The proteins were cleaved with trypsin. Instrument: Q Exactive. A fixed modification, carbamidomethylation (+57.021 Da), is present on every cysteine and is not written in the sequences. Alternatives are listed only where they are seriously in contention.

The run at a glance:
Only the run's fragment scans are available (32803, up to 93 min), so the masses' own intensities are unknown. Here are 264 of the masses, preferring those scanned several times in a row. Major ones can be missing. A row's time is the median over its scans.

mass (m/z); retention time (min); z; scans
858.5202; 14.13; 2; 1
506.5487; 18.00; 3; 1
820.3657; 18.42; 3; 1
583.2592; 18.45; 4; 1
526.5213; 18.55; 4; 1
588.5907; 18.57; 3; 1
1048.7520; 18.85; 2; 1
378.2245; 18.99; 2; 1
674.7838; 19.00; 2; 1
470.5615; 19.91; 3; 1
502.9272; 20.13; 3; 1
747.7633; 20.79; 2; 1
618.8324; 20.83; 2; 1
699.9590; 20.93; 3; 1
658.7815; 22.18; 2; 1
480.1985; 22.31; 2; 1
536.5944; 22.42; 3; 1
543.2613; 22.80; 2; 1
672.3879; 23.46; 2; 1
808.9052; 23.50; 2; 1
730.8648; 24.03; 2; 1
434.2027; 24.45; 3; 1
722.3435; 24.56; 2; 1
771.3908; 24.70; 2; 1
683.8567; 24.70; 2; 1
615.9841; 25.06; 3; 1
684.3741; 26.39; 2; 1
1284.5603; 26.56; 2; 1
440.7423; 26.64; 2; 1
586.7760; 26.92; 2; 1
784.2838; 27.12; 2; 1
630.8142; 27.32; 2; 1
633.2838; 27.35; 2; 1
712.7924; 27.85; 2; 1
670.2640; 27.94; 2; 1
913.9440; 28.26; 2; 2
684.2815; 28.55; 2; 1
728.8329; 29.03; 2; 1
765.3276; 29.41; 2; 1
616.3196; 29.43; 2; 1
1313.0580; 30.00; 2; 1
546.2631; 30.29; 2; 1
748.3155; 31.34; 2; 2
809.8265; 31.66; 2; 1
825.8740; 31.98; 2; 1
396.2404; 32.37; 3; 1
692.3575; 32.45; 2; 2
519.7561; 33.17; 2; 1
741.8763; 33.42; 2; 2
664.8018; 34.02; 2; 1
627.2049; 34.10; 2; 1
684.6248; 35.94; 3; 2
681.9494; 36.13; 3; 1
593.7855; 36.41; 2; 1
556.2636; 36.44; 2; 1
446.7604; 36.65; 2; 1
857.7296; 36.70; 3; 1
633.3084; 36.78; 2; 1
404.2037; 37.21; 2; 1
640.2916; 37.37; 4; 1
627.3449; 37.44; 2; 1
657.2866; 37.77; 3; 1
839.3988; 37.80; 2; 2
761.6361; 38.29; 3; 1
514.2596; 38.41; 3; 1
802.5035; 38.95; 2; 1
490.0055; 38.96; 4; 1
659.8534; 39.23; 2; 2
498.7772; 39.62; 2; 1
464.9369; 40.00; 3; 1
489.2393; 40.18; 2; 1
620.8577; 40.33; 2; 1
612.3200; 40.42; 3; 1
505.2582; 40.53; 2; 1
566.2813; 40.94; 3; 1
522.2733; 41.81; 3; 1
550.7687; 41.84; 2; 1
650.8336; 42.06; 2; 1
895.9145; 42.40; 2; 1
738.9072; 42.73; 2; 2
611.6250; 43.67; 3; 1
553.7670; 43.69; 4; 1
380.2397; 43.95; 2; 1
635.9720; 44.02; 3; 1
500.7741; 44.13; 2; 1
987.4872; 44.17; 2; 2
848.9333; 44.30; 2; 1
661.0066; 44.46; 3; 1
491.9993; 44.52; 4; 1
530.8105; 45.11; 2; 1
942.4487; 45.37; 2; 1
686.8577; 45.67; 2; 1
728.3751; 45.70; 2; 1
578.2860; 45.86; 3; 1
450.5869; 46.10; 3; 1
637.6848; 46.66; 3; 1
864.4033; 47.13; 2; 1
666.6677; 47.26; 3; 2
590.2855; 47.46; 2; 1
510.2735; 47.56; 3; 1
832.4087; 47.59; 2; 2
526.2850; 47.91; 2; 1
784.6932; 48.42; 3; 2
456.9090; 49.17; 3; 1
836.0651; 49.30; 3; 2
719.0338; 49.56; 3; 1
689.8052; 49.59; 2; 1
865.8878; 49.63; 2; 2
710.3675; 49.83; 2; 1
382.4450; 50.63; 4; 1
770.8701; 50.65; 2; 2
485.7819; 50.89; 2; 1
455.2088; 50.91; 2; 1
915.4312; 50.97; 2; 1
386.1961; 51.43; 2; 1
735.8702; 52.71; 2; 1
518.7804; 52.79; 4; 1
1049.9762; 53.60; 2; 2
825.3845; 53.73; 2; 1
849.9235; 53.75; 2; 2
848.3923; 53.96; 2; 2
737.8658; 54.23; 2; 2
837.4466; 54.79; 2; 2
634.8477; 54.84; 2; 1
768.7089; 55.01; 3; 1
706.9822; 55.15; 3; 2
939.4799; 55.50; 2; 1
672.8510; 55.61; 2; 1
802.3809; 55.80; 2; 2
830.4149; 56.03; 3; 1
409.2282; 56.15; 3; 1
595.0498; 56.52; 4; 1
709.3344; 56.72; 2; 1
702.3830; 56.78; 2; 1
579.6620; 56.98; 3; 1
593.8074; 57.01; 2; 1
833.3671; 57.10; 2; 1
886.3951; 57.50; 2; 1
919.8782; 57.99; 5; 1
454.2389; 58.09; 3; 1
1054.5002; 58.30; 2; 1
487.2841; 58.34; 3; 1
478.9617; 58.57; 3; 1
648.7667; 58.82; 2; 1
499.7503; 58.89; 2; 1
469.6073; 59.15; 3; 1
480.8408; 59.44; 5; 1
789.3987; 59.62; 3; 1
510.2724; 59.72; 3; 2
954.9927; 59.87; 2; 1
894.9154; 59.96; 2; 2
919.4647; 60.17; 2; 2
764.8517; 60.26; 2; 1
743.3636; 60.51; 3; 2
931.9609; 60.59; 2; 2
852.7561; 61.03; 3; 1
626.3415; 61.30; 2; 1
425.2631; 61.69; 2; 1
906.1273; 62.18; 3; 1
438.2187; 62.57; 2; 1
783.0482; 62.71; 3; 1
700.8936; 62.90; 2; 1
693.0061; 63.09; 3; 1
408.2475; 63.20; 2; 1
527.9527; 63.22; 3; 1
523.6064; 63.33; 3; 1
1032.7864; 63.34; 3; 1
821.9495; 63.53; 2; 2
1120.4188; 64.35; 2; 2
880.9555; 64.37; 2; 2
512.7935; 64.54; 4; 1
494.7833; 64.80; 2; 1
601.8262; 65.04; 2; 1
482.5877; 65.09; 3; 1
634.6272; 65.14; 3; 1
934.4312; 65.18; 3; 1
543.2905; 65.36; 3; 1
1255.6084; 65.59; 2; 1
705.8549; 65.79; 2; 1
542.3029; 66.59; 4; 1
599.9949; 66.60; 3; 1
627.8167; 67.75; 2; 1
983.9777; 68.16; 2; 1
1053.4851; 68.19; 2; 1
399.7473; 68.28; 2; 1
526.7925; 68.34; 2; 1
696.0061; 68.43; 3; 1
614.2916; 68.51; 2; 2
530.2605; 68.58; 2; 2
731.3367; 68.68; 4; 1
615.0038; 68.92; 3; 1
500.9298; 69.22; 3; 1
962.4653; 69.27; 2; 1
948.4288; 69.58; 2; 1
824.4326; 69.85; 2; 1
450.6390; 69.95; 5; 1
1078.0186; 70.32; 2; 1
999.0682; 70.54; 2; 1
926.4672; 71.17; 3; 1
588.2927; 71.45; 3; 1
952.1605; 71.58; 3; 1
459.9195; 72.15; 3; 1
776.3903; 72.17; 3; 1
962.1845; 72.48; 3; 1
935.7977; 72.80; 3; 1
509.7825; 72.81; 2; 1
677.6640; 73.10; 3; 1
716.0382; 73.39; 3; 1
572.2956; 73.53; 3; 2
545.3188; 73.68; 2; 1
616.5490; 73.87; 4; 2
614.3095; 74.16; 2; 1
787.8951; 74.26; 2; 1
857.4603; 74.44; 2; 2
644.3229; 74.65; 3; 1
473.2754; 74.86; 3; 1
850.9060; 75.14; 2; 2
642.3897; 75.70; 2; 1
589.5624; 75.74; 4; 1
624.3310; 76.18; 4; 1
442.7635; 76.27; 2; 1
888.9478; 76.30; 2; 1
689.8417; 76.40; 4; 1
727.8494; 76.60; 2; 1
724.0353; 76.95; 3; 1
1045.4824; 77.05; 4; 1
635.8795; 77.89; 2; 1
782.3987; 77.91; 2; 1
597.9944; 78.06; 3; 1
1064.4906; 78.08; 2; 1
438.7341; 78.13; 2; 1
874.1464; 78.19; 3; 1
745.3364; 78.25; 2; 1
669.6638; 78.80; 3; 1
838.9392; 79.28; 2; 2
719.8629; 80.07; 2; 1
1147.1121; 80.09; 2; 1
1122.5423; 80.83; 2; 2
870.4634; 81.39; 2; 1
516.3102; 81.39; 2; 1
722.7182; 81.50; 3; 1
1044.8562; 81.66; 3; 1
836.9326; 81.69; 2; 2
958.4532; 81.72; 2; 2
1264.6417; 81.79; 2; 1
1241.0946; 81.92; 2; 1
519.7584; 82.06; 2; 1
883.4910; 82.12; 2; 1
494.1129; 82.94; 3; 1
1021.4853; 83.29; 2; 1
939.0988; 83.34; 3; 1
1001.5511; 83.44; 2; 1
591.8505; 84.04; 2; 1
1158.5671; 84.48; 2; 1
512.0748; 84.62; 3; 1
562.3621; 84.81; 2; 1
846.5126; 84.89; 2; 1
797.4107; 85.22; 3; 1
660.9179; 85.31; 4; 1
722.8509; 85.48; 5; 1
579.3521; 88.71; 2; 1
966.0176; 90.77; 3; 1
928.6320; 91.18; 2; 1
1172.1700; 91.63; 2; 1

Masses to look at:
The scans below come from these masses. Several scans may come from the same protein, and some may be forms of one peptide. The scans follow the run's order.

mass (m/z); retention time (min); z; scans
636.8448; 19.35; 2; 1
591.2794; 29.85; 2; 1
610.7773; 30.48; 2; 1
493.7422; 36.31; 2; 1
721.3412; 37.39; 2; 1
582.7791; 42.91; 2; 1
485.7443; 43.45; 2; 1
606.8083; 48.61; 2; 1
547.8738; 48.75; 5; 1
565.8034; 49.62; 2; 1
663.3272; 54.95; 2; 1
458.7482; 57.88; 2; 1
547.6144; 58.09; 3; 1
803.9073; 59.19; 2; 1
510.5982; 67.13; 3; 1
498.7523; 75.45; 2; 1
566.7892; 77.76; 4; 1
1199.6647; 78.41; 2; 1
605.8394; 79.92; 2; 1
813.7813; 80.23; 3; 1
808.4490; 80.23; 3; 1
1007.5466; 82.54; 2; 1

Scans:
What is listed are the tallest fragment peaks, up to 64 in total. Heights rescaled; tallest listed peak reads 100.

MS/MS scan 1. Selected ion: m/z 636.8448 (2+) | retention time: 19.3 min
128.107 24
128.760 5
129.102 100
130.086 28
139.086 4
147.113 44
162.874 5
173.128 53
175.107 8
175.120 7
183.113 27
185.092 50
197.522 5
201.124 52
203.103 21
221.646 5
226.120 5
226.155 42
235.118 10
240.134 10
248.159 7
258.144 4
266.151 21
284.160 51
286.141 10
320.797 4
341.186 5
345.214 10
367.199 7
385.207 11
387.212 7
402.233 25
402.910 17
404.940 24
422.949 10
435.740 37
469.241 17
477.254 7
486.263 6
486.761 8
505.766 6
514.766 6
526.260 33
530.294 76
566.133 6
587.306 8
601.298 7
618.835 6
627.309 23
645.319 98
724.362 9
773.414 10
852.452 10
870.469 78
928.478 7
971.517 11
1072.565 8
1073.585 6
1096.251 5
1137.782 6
Fragment annotation: y1 +K at 147.11, y2 +T at 248.16, y3 +P at 345.21, y4 +G at 402.23, y6 +GA at 530.29, y7 +N[+0.9840] at 645.32, y8 +K at 773.41, y8 2+ at 387.21, y9 +P at 870.47, y9 2+ at 435.74, y10 +T at 971.52, y10 2+ at 486.26, y11 +T at 1072.57, y12 2+ +T at 587.31, b2 +VT at 201.12, b10 at 928.48, y1-H2O at 129.10, y1-NH3 at 130.09, y7-H2O at 627.31, y9-H2O at 852.45, y10-H2O 2+ at 477.25, b2-H2O at 183.11, b3-H2O at 284.16, b4-H2O at 385.21, a2 at 173.13, internal-TT-CO at 175.11, internal-TT-H2O at 185.09, internal-TT at 203.10, internal-AGP at 226.12, internal-PK at 226.16, internal-PKN[+0.9840]GA at 469.24, internal-PKN[+0.9840]GAG at 526.26
Ranking:
#1 VTTTPKN[+0.9840]GAGPTK, 99%

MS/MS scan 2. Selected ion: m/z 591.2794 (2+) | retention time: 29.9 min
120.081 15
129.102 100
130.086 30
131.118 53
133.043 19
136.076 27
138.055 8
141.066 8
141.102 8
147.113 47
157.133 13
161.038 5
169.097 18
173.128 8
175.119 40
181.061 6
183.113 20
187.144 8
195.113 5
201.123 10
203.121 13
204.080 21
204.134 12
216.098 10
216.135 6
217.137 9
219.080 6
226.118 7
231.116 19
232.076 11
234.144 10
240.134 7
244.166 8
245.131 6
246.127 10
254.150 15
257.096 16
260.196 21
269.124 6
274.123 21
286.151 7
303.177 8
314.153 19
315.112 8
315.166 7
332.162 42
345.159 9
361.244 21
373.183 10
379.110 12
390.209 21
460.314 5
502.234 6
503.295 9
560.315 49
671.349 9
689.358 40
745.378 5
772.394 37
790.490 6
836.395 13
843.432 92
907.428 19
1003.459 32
Fragment annotation: y1 +R at 175.12, y2 +Q at 303.18, y3 +S at 390.21, y4 +L at 503.30, y5 +G at 560.32, y6 +E at 689.36, y7 +M[+15.9949] at 836.40, y8 +A at 907.43, b2 +IC at 274.12, b3 +A at 345.16, y2-NH3 at 286.15, y3-NH3 at 373.18, y6-H2O at 671.35, y7-CH4SO at 772.39, y8-CH4SO at 843.43, y9-CH4SO at 1003.46, a2 at 246.13, internal-CAM[+15.9949] at 379.11, C(cam) immonium at 133.04
Ranking:
#1 ICAM[+15.9949]EGLSQR isolated at M+1, 99%

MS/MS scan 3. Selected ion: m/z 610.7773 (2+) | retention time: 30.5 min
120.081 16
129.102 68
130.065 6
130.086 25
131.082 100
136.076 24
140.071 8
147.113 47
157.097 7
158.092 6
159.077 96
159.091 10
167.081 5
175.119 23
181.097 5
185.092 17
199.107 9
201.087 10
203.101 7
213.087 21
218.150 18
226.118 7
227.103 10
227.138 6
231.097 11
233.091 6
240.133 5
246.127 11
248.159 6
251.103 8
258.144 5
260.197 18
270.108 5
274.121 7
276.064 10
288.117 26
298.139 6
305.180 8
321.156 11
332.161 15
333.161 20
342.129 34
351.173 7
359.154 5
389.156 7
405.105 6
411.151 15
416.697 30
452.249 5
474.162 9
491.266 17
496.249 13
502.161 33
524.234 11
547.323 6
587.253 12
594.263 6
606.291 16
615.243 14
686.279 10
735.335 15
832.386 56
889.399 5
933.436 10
Fragment annotation: y1 +K at 147.11, y2 +A at 218.15, y4 +CI at 491.27, y5 +D at 606.29, y6 +E at 735.34, y7 +P at 832.39, y7 2+ at 416.70, y8 +T at 933.44, b2 +SA at 159.08, b3 +E at 288.12, y1-H2O at 129.10, y1-NH3 at 130.09, b3-H2O at 270.11, a2 at 131.08, internal-TP-H2O at 181.10, internal-TP at 199.11, internal-AE at 201.09, internal-ET-CO at 203.10, internal-ET-H2O at 213.09, internal-PE at 227.10, internal-ET at 231.10, internal-CI-CO at 246.13, internal-CI at 274.12, internal-DC at 276.06, internal-PED at 342.13, internal-EDC at 405.11, internal-PEDC at 502.16, internal-PEDCI at 615.24, internal-PEDCIA at 686.28
Ranking:
#1 SAETPEDCIAK, 99%

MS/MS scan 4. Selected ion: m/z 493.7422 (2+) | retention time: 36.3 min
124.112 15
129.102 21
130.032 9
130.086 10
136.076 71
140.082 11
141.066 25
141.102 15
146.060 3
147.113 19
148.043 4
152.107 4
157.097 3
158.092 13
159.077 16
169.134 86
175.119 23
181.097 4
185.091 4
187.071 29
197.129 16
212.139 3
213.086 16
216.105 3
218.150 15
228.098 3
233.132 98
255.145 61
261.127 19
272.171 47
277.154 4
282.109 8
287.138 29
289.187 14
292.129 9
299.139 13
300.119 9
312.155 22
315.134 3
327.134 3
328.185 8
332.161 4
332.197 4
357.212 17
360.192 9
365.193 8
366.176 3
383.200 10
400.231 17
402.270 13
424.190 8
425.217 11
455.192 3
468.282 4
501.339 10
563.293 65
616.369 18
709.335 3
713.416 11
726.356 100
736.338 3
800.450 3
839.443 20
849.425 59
Fragment annotation: y1 +R at 175.12, y2 +P at 272.17, y3 +Q at 400.23, y4 +Y at 563.29, y5 +Y at 726.36, y6 +L at 839.44, b2 +M[+15.9949]L at 261.13, b3 +Y at 424.19, y1-NH3 at 158.09, y2-NH3 at 255.15, y3-NH3 at 383.20, y5-NH3 at 709.34, b2-CH4SO at 197.13, b3-CH4SO at 360.19, a2 at 233.13, internal-LY at 277.15, internal-YQ at 292.13, internal-YY-CO at 299.14, internal-YY at 327.13, internal-YYQ at 455.19, Y immonium at 136.08
Ranking:
#1 M[+15.9949]LYYQPR, 99%
Likely co-fragmented peptide: ADSPDVLAAK [z=2] - y1 at 147.11, b2 at 187.07, y2 at 218.15, y3 at 289.19, y4 at 402.27, y5 at 501.34, y6 at 616.37, y7 at 713.42, y8 at 800.45

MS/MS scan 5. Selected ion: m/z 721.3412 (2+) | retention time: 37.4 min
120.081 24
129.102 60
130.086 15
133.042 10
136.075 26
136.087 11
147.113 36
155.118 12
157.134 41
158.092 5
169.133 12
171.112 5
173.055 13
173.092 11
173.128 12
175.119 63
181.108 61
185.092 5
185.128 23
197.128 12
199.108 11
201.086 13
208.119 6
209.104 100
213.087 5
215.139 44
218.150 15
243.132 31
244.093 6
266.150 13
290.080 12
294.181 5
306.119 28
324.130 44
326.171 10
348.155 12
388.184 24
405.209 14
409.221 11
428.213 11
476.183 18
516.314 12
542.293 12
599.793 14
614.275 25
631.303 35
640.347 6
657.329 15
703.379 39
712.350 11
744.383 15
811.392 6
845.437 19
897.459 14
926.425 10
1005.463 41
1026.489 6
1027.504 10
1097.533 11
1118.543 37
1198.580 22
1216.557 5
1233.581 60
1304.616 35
Fragment annotation: y1 +R at 175.12, y3 +TE at 405.21, y5 +PE at 631.30, y6 +L at 744.38, y7 +T at 845.44, y8 +C at 1005.46, y9 +I at 1118.54, y10 +D at 1233.58, y11 +A at 1304.62, b2 +HA at 209.10, b3 +D at 324.13, y1-NH3 at 158.09, y3-NH3 at 388.18, y5-NH3 at 614.28, y10-NH3 at 1216.56, b3-H2O at 306.12, a2 at 181.11, internal-TL-H2O at 197.13, internal-TL at 215.14, C(cam) immonium at 133.04
Ranking:
#1 HADICTLPETER, 99%

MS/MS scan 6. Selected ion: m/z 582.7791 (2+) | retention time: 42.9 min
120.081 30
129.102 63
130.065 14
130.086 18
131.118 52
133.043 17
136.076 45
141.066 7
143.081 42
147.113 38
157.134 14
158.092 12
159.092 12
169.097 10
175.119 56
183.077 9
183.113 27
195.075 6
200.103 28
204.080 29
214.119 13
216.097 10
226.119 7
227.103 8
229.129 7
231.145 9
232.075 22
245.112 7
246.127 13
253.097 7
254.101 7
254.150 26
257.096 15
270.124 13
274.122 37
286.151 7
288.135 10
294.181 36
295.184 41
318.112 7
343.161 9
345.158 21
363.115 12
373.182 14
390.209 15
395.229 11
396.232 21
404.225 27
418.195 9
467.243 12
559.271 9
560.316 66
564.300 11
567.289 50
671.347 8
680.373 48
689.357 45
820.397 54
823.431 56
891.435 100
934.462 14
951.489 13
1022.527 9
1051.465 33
Fragment annotation: y1 +R at 175.12, y3 +SQ at 390.21, y5 +GL at 560.32, y6 +E at 689.36, y7 +M at 820.40, y8 +A at 891.44, y9 +C at 1051.47, b2 +IC at 274.12, b3 +A at 345.16, y1-NH3 at 158.09, y2-NH3 at 286.15, y3-NH3 at 373.18, y6-H2O at 671.35, a2 at 246.13, internal-MEG at 318.11, internal-CAM at 363.12, C(cam) immonium at 133.04
Ranking:
#1 ICAMEGLSQR, 99%

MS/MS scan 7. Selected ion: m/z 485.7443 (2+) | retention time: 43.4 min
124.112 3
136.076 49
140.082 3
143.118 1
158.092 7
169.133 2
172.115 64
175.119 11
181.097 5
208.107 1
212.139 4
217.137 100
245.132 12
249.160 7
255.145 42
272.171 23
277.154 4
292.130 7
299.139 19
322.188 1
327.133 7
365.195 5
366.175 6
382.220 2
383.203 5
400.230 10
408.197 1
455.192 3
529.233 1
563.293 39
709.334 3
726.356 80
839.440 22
Relative to scan 4, this peptide measures about 16.00 Da lighter. The peaks in common include scan 4's y1, y2, y3, y4, y5 and y6. Shifted by that mass: that scan's b2 to 245.13, b3 to 408.20.
Fragment annotation: y1 +R at 175.12, y2 +P at 272.17, y3 +Q at 400.23, y4 +Y at 563.29, y5 +Y at 726.36, y6 +L at 839.44, b2 +ML at 245.13, b3 +Y at 408.20, y1-NH3 at 158.09, y2-NH3 at 255.15, y3-H2O at 382.22, y3-NH3 at 383.20, y5-NH3 at 709.33, a2 at 217.14, internal-LY-CO at 249.16, internal-LY at 277.15, internal-YQ at 292.13, internal-YY-CO at 299.14, internal-YY at 327.13, internal-YYQ at 455.19, Y immonium at 136.08
Ranking:
#1 MLYYQPR, 99%

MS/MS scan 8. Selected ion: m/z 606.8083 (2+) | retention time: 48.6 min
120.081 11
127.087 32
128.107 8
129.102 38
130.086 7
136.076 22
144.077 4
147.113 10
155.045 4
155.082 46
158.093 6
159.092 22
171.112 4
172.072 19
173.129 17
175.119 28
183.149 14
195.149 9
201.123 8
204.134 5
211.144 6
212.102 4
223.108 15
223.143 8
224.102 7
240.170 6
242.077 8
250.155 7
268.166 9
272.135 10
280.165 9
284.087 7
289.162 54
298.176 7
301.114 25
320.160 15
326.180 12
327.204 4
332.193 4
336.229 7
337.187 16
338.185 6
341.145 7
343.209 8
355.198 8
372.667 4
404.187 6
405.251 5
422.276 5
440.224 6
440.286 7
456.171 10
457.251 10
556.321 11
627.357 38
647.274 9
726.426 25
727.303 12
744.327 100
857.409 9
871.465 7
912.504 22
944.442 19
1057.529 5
Fragment annotation: y1 +R at 175.12, y3 +PA at 343.21, y4 +N at 457.25, y5 +V at 556.32, y6 +A at 627.36, y7 +V at 726.43, y8 +W at 912.50, b2 +NG at 172.07, b3 +E at 301.11, y1-NH3 at 158.09, y3-NH3 at 326.18, y4-NH3 at 440.22, b2-NH3 at 155.05, b3-NH3 at 284.09, a2 at 144.08, W immonium at 159.09
Ranking:
#1 NGEWVAVNPAR, 99%
Likely co-fragmented peptide: GPLSLPGGEDNR [z=2] - b2 at 155.08, b3 at 268.17, y2 at 289.16, b4 at 355.20, y3 at 404.19, y6 at 647.27, y7 at 744.33, y8 at 857.41, y9 at 944.44, y10 at 1057.53

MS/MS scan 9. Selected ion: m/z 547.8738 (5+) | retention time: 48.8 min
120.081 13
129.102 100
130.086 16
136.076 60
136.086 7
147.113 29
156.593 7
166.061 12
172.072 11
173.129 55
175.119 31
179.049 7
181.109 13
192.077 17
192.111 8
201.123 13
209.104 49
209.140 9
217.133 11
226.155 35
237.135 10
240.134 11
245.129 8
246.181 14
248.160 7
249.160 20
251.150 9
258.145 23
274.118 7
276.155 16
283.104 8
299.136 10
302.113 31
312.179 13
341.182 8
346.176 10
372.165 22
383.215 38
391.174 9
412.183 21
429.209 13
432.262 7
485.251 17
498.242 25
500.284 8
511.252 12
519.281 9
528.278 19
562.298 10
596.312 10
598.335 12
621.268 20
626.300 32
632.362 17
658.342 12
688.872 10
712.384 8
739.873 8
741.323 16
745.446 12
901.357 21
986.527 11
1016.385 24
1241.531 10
Fragment annotation: y1 +R at 175.12, y2 +H at 312.18, y2 2+ at 156.59, y3 +A at 383.22, y3 2+ at 192.11, y4 +D at 498.24, y6 +GA at 626.30, y7 +D at 741.32, y8 +C at 901.36, y9 +N[+0.9840] at 1016.39, y11 +PK at 1241.53, y11 2+ at 621.27, b2 +KE at 258.15, b4 +GN at 429.21, b5 +V at 528.28, b9 at 986.53, b10 2+ +H at 562.30, b2-H2O at 240.13, b4-NH3 at 412.18, b5-NH3 at 511.25, b9-NH3 2+ at 485.25, b13-H2O 2+ at 688.87, a5 at 500.28, internal-PKN[+0.9840] at 341.18, internal-PFT at 346.18, F immonium at 120.08
Ranking:
#1 KEGNVPFTLHVATVPKN[+0.9840]CDGADAHR isolated at M+1, 90%

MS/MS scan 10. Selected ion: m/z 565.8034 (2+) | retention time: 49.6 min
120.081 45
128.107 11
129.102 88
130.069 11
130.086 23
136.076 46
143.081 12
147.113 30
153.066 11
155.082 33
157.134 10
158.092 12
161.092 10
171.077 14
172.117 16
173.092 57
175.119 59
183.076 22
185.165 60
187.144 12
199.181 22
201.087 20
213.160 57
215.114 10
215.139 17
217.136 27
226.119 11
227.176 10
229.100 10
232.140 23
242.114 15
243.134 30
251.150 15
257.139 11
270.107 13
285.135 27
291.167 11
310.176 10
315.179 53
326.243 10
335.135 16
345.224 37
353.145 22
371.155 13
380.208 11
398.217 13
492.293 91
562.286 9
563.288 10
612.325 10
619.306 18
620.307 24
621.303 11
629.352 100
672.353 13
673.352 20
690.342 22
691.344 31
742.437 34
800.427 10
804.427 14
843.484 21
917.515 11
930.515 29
Fragment annotation: y1 +R at 175.12, y2 +G at 232.14, y3 +L at 345.22, y4 +F at 492.29, y5 +H at 629.35, y5 2+ at 315.18, y6 +L at 742.44, y7 +T at 843.48, y8 +S at 930.52, b2 +EA at 201.09, y1-NH3 at 158.09, y2-NH3 at 215.11, y5-NH3 at 612.33, b2-H2O at 183.08, b3-H2O at 270.11, b4-H2O at 371.16, b6-H2O at 621.30, a2 at 173.09, internal-TL-CO at 187.14, internal-TL at 215.14, internal-LH at 251.15, internal-HF-CO at 257.14, internal-HF at 285.14, internal-LHF at 398.22, F immonium at 120.08
Ranking:
#1 EASTLHFLGR, 99%
Likely co-fragmented peptide: VILIAGPSSSGK [z=2] - y1 at 147.11, b2 at 213.16, y3 at 291.17, b3 at 326.24, y6 at 562.29, y7 at 619.31, y8 at 690.34

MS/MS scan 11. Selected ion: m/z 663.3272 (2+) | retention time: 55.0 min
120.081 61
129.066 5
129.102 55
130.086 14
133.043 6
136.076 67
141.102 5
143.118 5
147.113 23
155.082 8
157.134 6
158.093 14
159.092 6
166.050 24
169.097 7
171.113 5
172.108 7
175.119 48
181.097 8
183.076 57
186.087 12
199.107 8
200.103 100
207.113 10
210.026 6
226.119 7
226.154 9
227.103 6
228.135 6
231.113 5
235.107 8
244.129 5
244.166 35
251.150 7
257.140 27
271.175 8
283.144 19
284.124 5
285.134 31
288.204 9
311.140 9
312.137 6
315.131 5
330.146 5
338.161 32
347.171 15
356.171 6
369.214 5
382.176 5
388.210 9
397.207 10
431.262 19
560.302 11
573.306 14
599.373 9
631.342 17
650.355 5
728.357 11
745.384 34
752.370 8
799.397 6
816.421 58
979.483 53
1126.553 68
Fragment annotation: y1 +R at 175.12, y2 +L at 288.20, y3 +E[+14.0157] at 431.26, y4 +E at 560.30, y5 +A at 631.34, y6 +N at 745.38, y7 +A at 816.42, y8 +Y at 979.48, y9 +F at 1126.55, b2 +AQ at 200.10, b3 +F at 347.17, y1-NH3 at 158.09, y2-NH3 at 271.18, y6-NH3 at 728.36, y7-NH3 at 799.40, b2-NH3 at 183.08, b3-NH3 at 330.15, a2 at 172.11, internal-AN at 186.09, internal-YA-CO at 207.11, internal-YA at 235.11, internal-FY-CO at 283.14, internal-FY at 311.14, internal-NAE at 315.13, internal-FYA at 382.18, F immonium at 120.08, Y immonium at 136.08
Ranking:
#1 AQFYANAEE[+14.0157]LR, 85%

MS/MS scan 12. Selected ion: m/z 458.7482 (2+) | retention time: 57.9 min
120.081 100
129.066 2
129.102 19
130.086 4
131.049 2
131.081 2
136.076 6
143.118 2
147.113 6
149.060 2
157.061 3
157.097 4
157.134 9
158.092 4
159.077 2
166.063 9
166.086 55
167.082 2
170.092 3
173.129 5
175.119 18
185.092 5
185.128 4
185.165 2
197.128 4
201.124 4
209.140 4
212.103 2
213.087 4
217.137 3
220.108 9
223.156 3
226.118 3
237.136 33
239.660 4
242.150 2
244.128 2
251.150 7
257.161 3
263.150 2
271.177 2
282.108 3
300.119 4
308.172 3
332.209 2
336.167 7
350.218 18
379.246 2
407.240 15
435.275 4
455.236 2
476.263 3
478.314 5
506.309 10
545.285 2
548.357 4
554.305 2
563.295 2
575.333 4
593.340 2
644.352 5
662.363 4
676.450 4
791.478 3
Fragment annotation: y1 +F at 166.09, b2 +VH at 237.14, b3 +L at 350.22, b4 +G at 407.24, b5 +V at 506.31, b6 +S at 593.34, b3-H2O at 332.21, b6-H2O at 575.33, b7-H2O at 662.36, a2 at 209.14, a4 at 379.25, a5 at 478.31, internal-GV-CO at 129.10, internal-SA-CO at 131.08, internal-GV at 157.10, internal-SA at 159.08, internal-HL-CO at 223.16, internal-GVS-H2O at 226.12, internal-GVS at 244.13, internal-HL at 251.15, internal-HLG at 308.17, F immonium at 120.08
Ranking:
#1 VHLGVSSAF, 99%

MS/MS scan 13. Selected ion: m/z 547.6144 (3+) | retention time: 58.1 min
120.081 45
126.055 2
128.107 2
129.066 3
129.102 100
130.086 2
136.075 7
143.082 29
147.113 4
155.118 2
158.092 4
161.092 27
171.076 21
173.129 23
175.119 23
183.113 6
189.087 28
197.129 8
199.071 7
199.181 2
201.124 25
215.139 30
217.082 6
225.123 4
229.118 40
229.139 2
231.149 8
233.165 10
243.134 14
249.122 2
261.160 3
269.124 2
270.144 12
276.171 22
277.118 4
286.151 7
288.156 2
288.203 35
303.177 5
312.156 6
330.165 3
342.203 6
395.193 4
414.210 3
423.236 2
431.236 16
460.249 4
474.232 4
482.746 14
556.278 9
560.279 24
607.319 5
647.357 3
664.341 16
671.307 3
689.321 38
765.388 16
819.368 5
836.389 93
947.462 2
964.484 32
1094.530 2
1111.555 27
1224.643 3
Fragment annotation: y1 +R at 175.12, y2 +Q at 303.18, y3 +Q at 431.24, y4 +E at 560.28, y5 +E at 689.32, y6 +F at 836.39, y7 +K at 964.48, y7 2+ at 482.75, y8 +F at 1111.56, y8 2+ at 556.28, y9 +I at 1224.64, b2 +ST at 189.09, b3 +V at 288.16, y1-NH3 at 158.09, y2-NH3 at 286.15, y3-NH3 at 414.21, y5-H2O at 671.31, y6-NH3 at 819.37, y7-NH3 at 947.46, y7-NH3 2+ at 474.23, y8-NH3 at 1094.53, b2-H2O at 171.08, b3-H2O at 270.14, a2 at 161.09, internal-TV-CO at 173.13, internal-TV-H2O at 183.11, internal-TV at 201.12, internal-EI-CO at 215.14, internal-EI-H2O at 225.12, internal-VE at 229.12, internal-IF-CO at 233.17, internal-EI at 243.13, internal-FE-CO at 249.12, internal-IF at 261.16, internal-FK at 276.17, internal-FE at 277.12, internal-TVE-H2O at 312.16, internal-TVE at 330.17, internal-VEI at 342.20, internal-FKF at 423.24, F immonium at 120.08
Ranking:
#1 STVEIFKFEEQQR, 99%

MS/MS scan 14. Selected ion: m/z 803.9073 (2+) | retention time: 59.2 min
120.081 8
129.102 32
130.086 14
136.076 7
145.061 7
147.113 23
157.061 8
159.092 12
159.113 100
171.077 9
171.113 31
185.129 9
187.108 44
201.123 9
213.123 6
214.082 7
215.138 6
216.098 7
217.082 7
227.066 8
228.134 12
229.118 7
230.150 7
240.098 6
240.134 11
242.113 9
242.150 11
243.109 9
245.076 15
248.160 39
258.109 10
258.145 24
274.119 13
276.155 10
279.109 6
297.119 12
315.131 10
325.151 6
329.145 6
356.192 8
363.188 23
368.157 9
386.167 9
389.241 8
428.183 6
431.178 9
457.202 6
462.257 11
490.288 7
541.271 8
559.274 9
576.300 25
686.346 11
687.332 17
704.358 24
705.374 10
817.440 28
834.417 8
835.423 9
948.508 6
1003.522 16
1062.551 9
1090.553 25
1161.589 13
Fragment annotation: y1 +K at 147.11, y2 +T at 248.16, y3 +D at 363.19, y4 +V at 462.26, y5 +N at 576.30, y6 +Q at 704.36, y7 +I at 817.44, y8 +W at 1003.52, y9 +S at 1090.55, y10 +A at 1161.59, b2 +IG at 171.11, b3 +S at 258.15, y1-H2O at 129.10, y1-NH3 at 130.09, y5-NH3 at 559.27, y6-H2O at 686.35, y6-NH3 at 687.33, b3-H2O at 240.13, a3 at 230.15, internal-GS at 145.06, internal-DT at 217.08, internal-IQ at 242.15, internal-QN at 243.11, internal-SW at 274.12, internal-NVD at 329.15, internal-IQN at 356.19, internal-QNVD at 457.20, W immonium at 159.09
Ranking:
#1 IGSSTASWIQNVDTK, 99%

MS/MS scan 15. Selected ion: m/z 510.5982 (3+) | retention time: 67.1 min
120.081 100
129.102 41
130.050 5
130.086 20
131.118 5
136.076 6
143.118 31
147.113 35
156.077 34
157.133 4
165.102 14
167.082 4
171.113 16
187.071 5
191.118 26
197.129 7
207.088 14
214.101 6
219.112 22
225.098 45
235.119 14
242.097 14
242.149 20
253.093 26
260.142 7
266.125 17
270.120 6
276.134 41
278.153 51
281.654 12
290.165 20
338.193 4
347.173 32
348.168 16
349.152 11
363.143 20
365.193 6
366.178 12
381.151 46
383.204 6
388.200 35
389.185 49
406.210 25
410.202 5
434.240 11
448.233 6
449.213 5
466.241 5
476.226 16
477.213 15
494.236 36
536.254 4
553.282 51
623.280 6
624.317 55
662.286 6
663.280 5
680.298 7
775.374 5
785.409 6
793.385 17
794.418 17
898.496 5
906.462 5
Fragment annotation: y1 +K at 147.11, y2 +M at 278.15, y3 +Q at 406.21, y4 +F at 553.28, y5 +A at 624.32, y7 +GL at 794.42, b3 +LN[+0.9840]H at 366.18, b4 +Q at 494.24, b7 +LEG at 793.39, b8 +L at 906.46, y1-H2O at 129.10, y1-NH3 at 130.09, y2-H2O at 260.14, y3-H2O at 388.20, y3-NH3 at 389.19, y4-NH3 at 536.25, b3-H2O at 348.17, b3-NH3 at 349.15, b4-H2O at 476.23, b4-NH3 at 477.21, b7-H2O at 775.37, a4 at 466.24, internal-GL-CO at 143.12, internal-GL at 171.11, internal-EG at 187.07, internal-AF-CO at 191.12, internal-AF at 219.11, internal-N[+0.9840]H-CO at 225.10, internal-QL at 242.15, internal-N[+0.9840]H at 253.09, internal-HQ at 266.13, internal-FQ at 276.13, internal-AFQ at 347.17, internal-N[+0.9840]HQ at 381.15, F immonium at 120.08
Ranking:
#1 LN[+0.9840]HQLEGLAFQMK, 85%
#2 LNHQ[+0.9840]LEGLAFQMK, 5%

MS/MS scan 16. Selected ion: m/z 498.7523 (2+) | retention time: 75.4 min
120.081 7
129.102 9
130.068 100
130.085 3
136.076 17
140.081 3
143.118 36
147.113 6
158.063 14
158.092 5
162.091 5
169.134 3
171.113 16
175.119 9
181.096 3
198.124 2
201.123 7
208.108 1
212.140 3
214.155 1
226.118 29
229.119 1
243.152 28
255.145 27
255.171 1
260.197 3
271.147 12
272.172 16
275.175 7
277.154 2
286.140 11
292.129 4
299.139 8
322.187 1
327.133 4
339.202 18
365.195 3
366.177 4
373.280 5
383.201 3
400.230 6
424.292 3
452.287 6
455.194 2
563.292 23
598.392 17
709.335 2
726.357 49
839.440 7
Against scan 7, the neutral mass is about 26.02 Da heavier. Recurring here: scan 7's y1, y2, y3, y4, y5 and y6. Shifted by that mass: that scan's b2 to 271.15.
Fragment annotation: y1 +R at 175.12, y2 +P at 272.17, y3 +Q at 400.23, y4 +Y at 563.29, y5 +Y at 726.36, y6 +L at 839.44, b1 +[+26.0157]-M at 158.06, b2 +L at 271.15, y1-NH3 at 158.09, y2-NH3 at 255.15, y3-NH3 at 383.20, y5-NH3 at 709.34, a1 at 130.07, a2 at 243.15, internal-QP-CO at 198.12, internal-QP at 226.12, internal-LY at 277.15, internal-YQ at 292.13, internal-YY-CO at 299.14, internal-YY at 327.13, internal-YYQ at 455.19, Y immonium at 136.08
Ranking:
#1 [+26.0157]-MLYYQPR, 90%

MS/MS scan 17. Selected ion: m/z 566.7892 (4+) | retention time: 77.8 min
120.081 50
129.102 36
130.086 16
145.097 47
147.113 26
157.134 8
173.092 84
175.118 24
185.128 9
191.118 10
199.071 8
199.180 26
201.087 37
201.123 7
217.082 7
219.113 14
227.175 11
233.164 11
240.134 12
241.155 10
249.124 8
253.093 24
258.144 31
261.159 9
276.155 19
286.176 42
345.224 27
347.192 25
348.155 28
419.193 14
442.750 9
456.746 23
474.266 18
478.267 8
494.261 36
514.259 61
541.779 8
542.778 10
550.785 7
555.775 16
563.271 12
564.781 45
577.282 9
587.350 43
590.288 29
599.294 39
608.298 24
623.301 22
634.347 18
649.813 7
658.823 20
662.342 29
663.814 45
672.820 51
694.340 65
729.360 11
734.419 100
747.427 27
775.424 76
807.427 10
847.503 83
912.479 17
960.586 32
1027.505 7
Fragment annotation: y1 +K at 147.11, y2 +E at 276.16, y3 +A at 347.19, y4 +F at 494.26, y5 +E at 623.30, y6 +A at 694.34, y7 +I at 807.43, b4 at 563.27, b5 +V at 662.34, b6 +L at 775.42, b7 +H at 912.48, b7 2+ at 456.75, b8 +D at 1027.51, b8 2+ at 514.26, b9 2+ +T at 564.78, b10 2+ +S at 608.30, b11 2+ +E at 672.82, b12 2+ +L at 729.36, y1-H2O at 129.10, y1-NH3 at 130.09, y2-H2O at 258.14, b9-H2O 2+ at 555.78, b10-H2O 2+ at 599.29, b11-H2O 2+ at 663.81, a5 at 634.35, a6 at 747.43, internal-IA-CO at 157.13, internal-AE-CO at 173.09, internal-IA at 185.13, internal-FA-CO at 191.12, internal-DT-H2O at 199.07, internal-LI-CO at 199.18, internal-AE at 201.09, internal-DT at 217.08, internal-FA at 219.11, internal-LI at 227.18, internal-HD at 253.09, internal-AEF at 348.16, internal-AEFA at 419.19, F immonium at 120.08
Ranking:
#1 RYGWVLHDTSELIAEFAEK, 99%

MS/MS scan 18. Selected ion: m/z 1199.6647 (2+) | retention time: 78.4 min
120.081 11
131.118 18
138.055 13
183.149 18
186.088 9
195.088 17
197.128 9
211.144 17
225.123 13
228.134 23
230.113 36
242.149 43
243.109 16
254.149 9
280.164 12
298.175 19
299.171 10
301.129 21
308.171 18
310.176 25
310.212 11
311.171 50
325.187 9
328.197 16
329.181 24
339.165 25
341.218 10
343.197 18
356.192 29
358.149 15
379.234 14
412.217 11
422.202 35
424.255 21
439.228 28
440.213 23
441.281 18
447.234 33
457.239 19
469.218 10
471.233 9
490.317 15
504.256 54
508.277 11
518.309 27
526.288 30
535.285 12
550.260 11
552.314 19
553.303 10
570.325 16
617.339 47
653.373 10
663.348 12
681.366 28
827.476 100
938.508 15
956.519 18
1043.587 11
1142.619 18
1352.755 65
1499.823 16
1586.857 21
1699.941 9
Fragment annotation: y2 +YK at 310.18, y3 +H at 447.23, y4 +G at 504.26, y5 +L at 617.34, y7 +PI at 827.48, y8 +E at 956.52, y12 at 1352.76, y13 +F at 1499.82, y14 +S at 1586.86, y15 +L at 1699.94, b2 +LQ at 242.15, b3 +G at 299.17, b4 +G at 356.19, b6 +LT at 570.33, b11 at 1142.62, y8-H2O at 938.51, b2-NH3 at 225.12, b4-NH3 at 339.17, b6-H2O at 552.31, b6-NH3 at 553.30, a4 at 328.20, internal-PL-CO at 183.15, internal-QG at 186.09, internal-GH at 195.09, internal-PL at 211.14, internal-GGL at 228.13, internal-TQ at 230.11, internal-QGG at 243.11, internal-PLS-H2O at 280.16, internal-PLS at 298.18, internal-HY at 301.13, internal-LGH at 308.17, internal-QLS-H2O at 311.17, internal-LTQ-H2O at 325.19, internal-QLS at 329.18, internal-LTQ at 343.20, internal-GHY at 358.15, internal-LGHY at 471.23, internal-PILGH at 518.31, internal-PLSVE at 526.29, internal-PILGHY at 681.37, F immonium at 120.08
Ranking:
#1 LQGGLTQLSFPLSVEPILGHYK isolated at M+1, 85%
#2 LQGGTLQLSFPLSVEPILGHYK isolated at M+1, 15%

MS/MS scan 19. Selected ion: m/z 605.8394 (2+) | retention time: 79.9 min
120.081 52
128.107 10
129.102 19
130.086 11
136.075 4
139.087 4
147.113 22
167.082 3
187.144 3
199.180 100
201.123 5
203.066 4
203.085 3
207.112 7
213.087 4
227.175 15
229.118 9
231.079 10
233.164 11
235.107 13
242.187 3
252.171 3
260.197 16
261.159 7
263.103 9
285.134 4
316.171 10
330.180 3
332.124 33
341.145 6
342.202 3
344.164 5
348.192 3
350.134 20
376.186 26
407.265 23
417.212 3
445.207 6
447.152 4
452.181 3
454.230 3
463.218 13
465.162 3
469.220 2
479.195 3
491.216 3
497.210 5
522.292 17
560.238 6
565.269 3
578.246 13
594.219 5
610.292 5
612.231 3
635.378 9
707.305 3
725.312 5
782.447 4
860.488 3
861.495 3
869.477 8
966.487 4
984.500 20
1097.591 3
Fragment annotation: y1 +K at 147.11, y2 +L at 260.20, y3 +F at 407.27, y4 +D at 522.29, y5 +I at 635.38, y6 +F at 782.45, y7 +S at 869.48, y8 +D at 984.50, y9 +I at 1097.59, b2 +LI at 227.18, b3 +D at 342.20, y1-H2O at 129.10, y1-NH3 at 130.09, y2-H2O at 242.19, y8-H2O at 966.49, a2 at 199.18, internal-ID-CO at 201.12, internal-DS at 203.07, internal-SF-CO at 207.11, internal-ID at 229.12, internal-FI-CO at 233.16, internal-SF at 235.11, internal-FI at 261.16, internal-DF at 263.10, internal-SFI-H2O at 330.18, internal-DSF-H2O at 332.12, internal-SFI at 348.19, internal-DSF at 350.13, internal-FID at 376.19, internal-IDSF at 463.22, F immonium at 120.08
Ranking:
#1 LIDSFIDFLK, 99%

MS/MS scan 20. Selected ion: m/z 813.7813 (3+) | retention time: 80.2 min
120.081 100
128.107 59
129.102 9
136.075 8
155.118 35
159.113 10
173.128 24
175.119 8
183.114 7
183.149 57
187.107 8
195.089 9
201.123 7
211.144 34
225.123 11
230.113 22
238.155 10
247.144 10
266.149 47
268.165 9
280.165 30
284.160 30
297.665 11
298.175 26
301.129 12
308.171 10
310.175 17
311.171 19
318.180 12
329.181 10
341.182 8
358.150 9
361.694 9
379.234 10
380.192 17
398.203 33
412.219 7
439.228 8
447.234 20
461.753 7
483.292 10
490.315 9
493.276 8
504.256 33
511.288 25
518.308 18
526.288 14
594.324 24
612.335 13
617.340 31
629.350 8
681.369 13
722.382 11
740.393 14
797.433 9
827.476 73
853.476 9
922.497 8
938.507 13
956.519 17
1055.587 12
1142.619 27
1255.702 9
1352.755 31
Fragment annotation: y2 +YK at 310.18, y3 +H at 447.23, y4 +G at 504.26, y5 +L at 617.34, y7 +PI at 827.48, y8 +E at 956.52, y9 +V at 1055.59, y10 +S at 1142.62, y11 +L at 1255.70, y12 +P at 1352.76, b2 +[+42.0106]-LQ at 284.16, b3 +G at 341.18, b4 +G at 398.20, b5 +L at 511.29, b6 +T at 612.34, b7 +Q at 740.39, b8 +L at 853.48, y1-H2O at 129.10, y8-H2O at 938.51, b2-H2O at 266.15, b4-H2O at 380.19, b5-H2O at 493.28, b6-H2O at 594.32, b7-H2O at 722.38, b9-H2O at 922.50, a1 at 128.11, a5 at 483.29, internal-SV-CO at 159.11, internal-LS-CO at 173.13, internal-LS-H2O at 183.11, internal-PL-CO at 183.15, internal-SV at 187.11, internal-GH at 195.09, internal-LS at 201.12, internal-PL at 211.14, internal-TQ at 230.11, internal-PLS-H2O at 280.17, internal-PLS at 298.18, internal-HY at 301.13, internal-LGH at 308.17, internal-QLS-H2O at 311.17, internal-QLS at 329.18, internal-GHY at 358.15, internal-PILGH at 518.31, internal-PLSVE at 526.29, internal-PILGHY at 681.37, F immonium at 120.08, Y immonium at 136.08
Ranking:
#1 [+42.0106]-LQGGLTQLSFPLSVEPILGHYK, 90%

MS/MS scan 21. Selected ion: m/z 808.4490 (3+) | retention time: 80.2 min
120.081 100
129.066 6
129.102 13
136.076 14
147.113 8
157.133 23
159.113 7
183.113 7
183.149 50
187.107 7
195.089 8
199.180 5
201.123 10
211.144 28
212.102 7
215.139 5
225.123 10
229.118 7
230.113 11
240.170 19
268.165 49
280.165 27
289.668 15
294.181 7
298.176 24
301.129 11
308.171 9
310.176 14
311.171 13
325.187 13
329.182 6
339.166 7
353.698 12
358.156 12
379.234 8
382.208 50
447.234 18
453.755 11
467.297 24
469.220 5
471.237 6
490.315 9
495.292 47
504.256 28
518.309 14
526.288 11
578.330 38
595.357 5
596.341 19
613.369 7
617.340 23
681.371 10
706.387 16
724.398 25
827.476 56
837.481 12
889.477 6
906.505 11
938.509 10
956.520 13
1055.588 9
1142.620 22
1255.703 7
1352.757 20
Against scan 20, this peptide measures about 16.00 Da lighter. The peaks in common include scan 20's y4, y5, y7, y8, y9, y10, y11 and y12. Shifted by that mass: scan 20's b2 to 268.17, b3 to 325.19, b4 to 382.21, b5 to 495.29, b6 to 596.34.
Fragment annotation: y1 +K at 147.11, y2 +Y at 310.18, y3 +H at 447.23, y4 +G at 504.26, y5 +L at 617.34, y7 +PI at 827.48, y8 +E at 956.52, y9 +V at 1055.59, y10 +S at 1142.62, y11 +L at 1255.70, y12 +P at 1352.76, b2 +[+26.0157]-LQ at 268.17, b3 +G at 325.19, b4 +G at 382.21, b5 +L at 495.29, b6 +T at 596.34, b7 +Q at 724.40, b8 +L at 837.48, y1-H2O at 129.10, y8-H2O at 938.51, b6-H2O at 578.33, b7-H2O at 706.39, b9-H2O at 906.51, a2 at 240.17, a5 at 467.30, internal-SV-CO at 159.11, internal-LS-H2O at 183.11, internal-PL-CO at 183.15, internal-SV at 187.11, internal-GH at 195.09, internal-LS at 201.12, internal-PL at 211.14, internal-TQ-H2O at 212.10, internal-LT at 215.14, internal-VE at 229.12, internal-TQ at 230.11, internal-PLS-H2O at 280.17, internal-PLS at 298.18, internal-HY at 301.13, internal-LGH at 308.17, internal-QLS-H2O at 311.17, internal-QLS at 329.18, internal-LGHY at 471.24, internal-PILGH at 518.31, internal-PLSVE at 526.29, internal-PILGHY at 681.37, F immonium at 120.08, Y immonium at 136.08
Ranking:
#1 [+26.0157]-LQGGLTQLSFPLSVEPILGHYK, 90%

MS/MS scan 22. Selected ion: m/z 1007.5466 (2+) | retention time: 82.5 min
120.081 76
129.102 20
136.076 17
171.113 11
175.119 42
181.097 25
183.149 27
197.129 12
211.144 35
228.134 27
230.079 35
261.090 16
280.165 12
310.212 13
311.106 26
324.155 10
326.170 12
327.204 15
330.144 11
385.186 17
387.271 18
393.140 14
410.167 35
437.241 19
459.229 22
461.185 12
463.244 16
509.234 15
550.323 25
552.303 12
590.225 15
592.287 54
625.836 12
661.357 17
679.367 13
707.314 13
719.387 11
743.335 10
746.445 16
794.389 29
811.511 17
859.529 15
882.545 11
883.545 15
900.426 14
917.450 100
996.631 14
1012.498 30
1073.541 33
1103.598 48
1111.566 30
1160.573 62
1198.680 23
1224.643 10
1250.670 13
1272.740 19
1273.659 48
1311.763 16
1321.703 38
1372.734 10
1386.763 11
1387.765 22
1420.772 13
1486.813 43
Fragment annotation: y1 +R at 175.12, y3 +LV at 387.27, y7 at 811.51, y8 +A at 882.55, y12 at 1386.76, b2 +DN at 230.08, b4-H2O at 410.17, b5-H2O at 509.23, F immonium at 120.08, y8 iso1 at 883.55, y12 iso1 at 1387.77
Ranking:
#1 DNPTVVDFELAPIVDLVR isolated at M+2, 50%

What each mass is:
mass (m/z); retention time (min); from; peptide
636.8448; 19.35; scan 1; VTTTPKN[+0.9840]GAGPTK
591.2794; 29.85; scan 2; ICAM[+15.9949]EGLSQR isolated at M+1
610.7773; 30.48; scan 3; SAETPEDCIAK
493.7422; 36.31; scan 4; M[+15.9949]LYYQPR
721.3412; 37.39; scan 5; HADICTLPETER
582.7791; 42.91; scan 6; ICAMEGLSQR
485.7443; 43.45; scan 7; MLYYQPR
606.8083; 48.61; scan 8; NGEWVAVNPAR
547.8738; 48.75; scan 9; KEGNVPFTLHVATVPKN[+0.9840]CDGADAHR isolated at M+1
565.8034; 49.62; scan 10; EASTLHFLGR
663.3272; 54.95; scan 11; AQFYANAEE[+14.0157]LR
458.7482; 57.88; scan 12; VHLGVSSAF
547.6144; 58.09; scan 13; STVEIFKFEEQQR
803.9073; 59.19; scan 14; IGSSTASWIQNVDTK
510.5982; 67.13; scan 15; LN[+0.9840]HQLEGLAFQMK (site uncertain)
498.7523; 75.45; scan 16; [+26.0157]-MLYYQPR
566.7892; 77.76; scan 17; RYGWVLHDTSELIAEFAEK
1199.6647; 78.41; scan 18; LQGGLTQLSFPLSVEPILGHYK isolated at M+1
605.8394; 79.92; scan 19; LIDSFIDFLK
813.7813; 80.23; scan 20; [+42.0106]-LQGGLTQLSFPLSVEPILGHYK
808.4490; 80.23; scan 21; [+26.0157]-LQGGLTQLSFPLSVEPILGHYK
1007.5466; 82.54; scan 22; DNPTVVDFELAPIVDLVR isolated at M+2 (uncertain)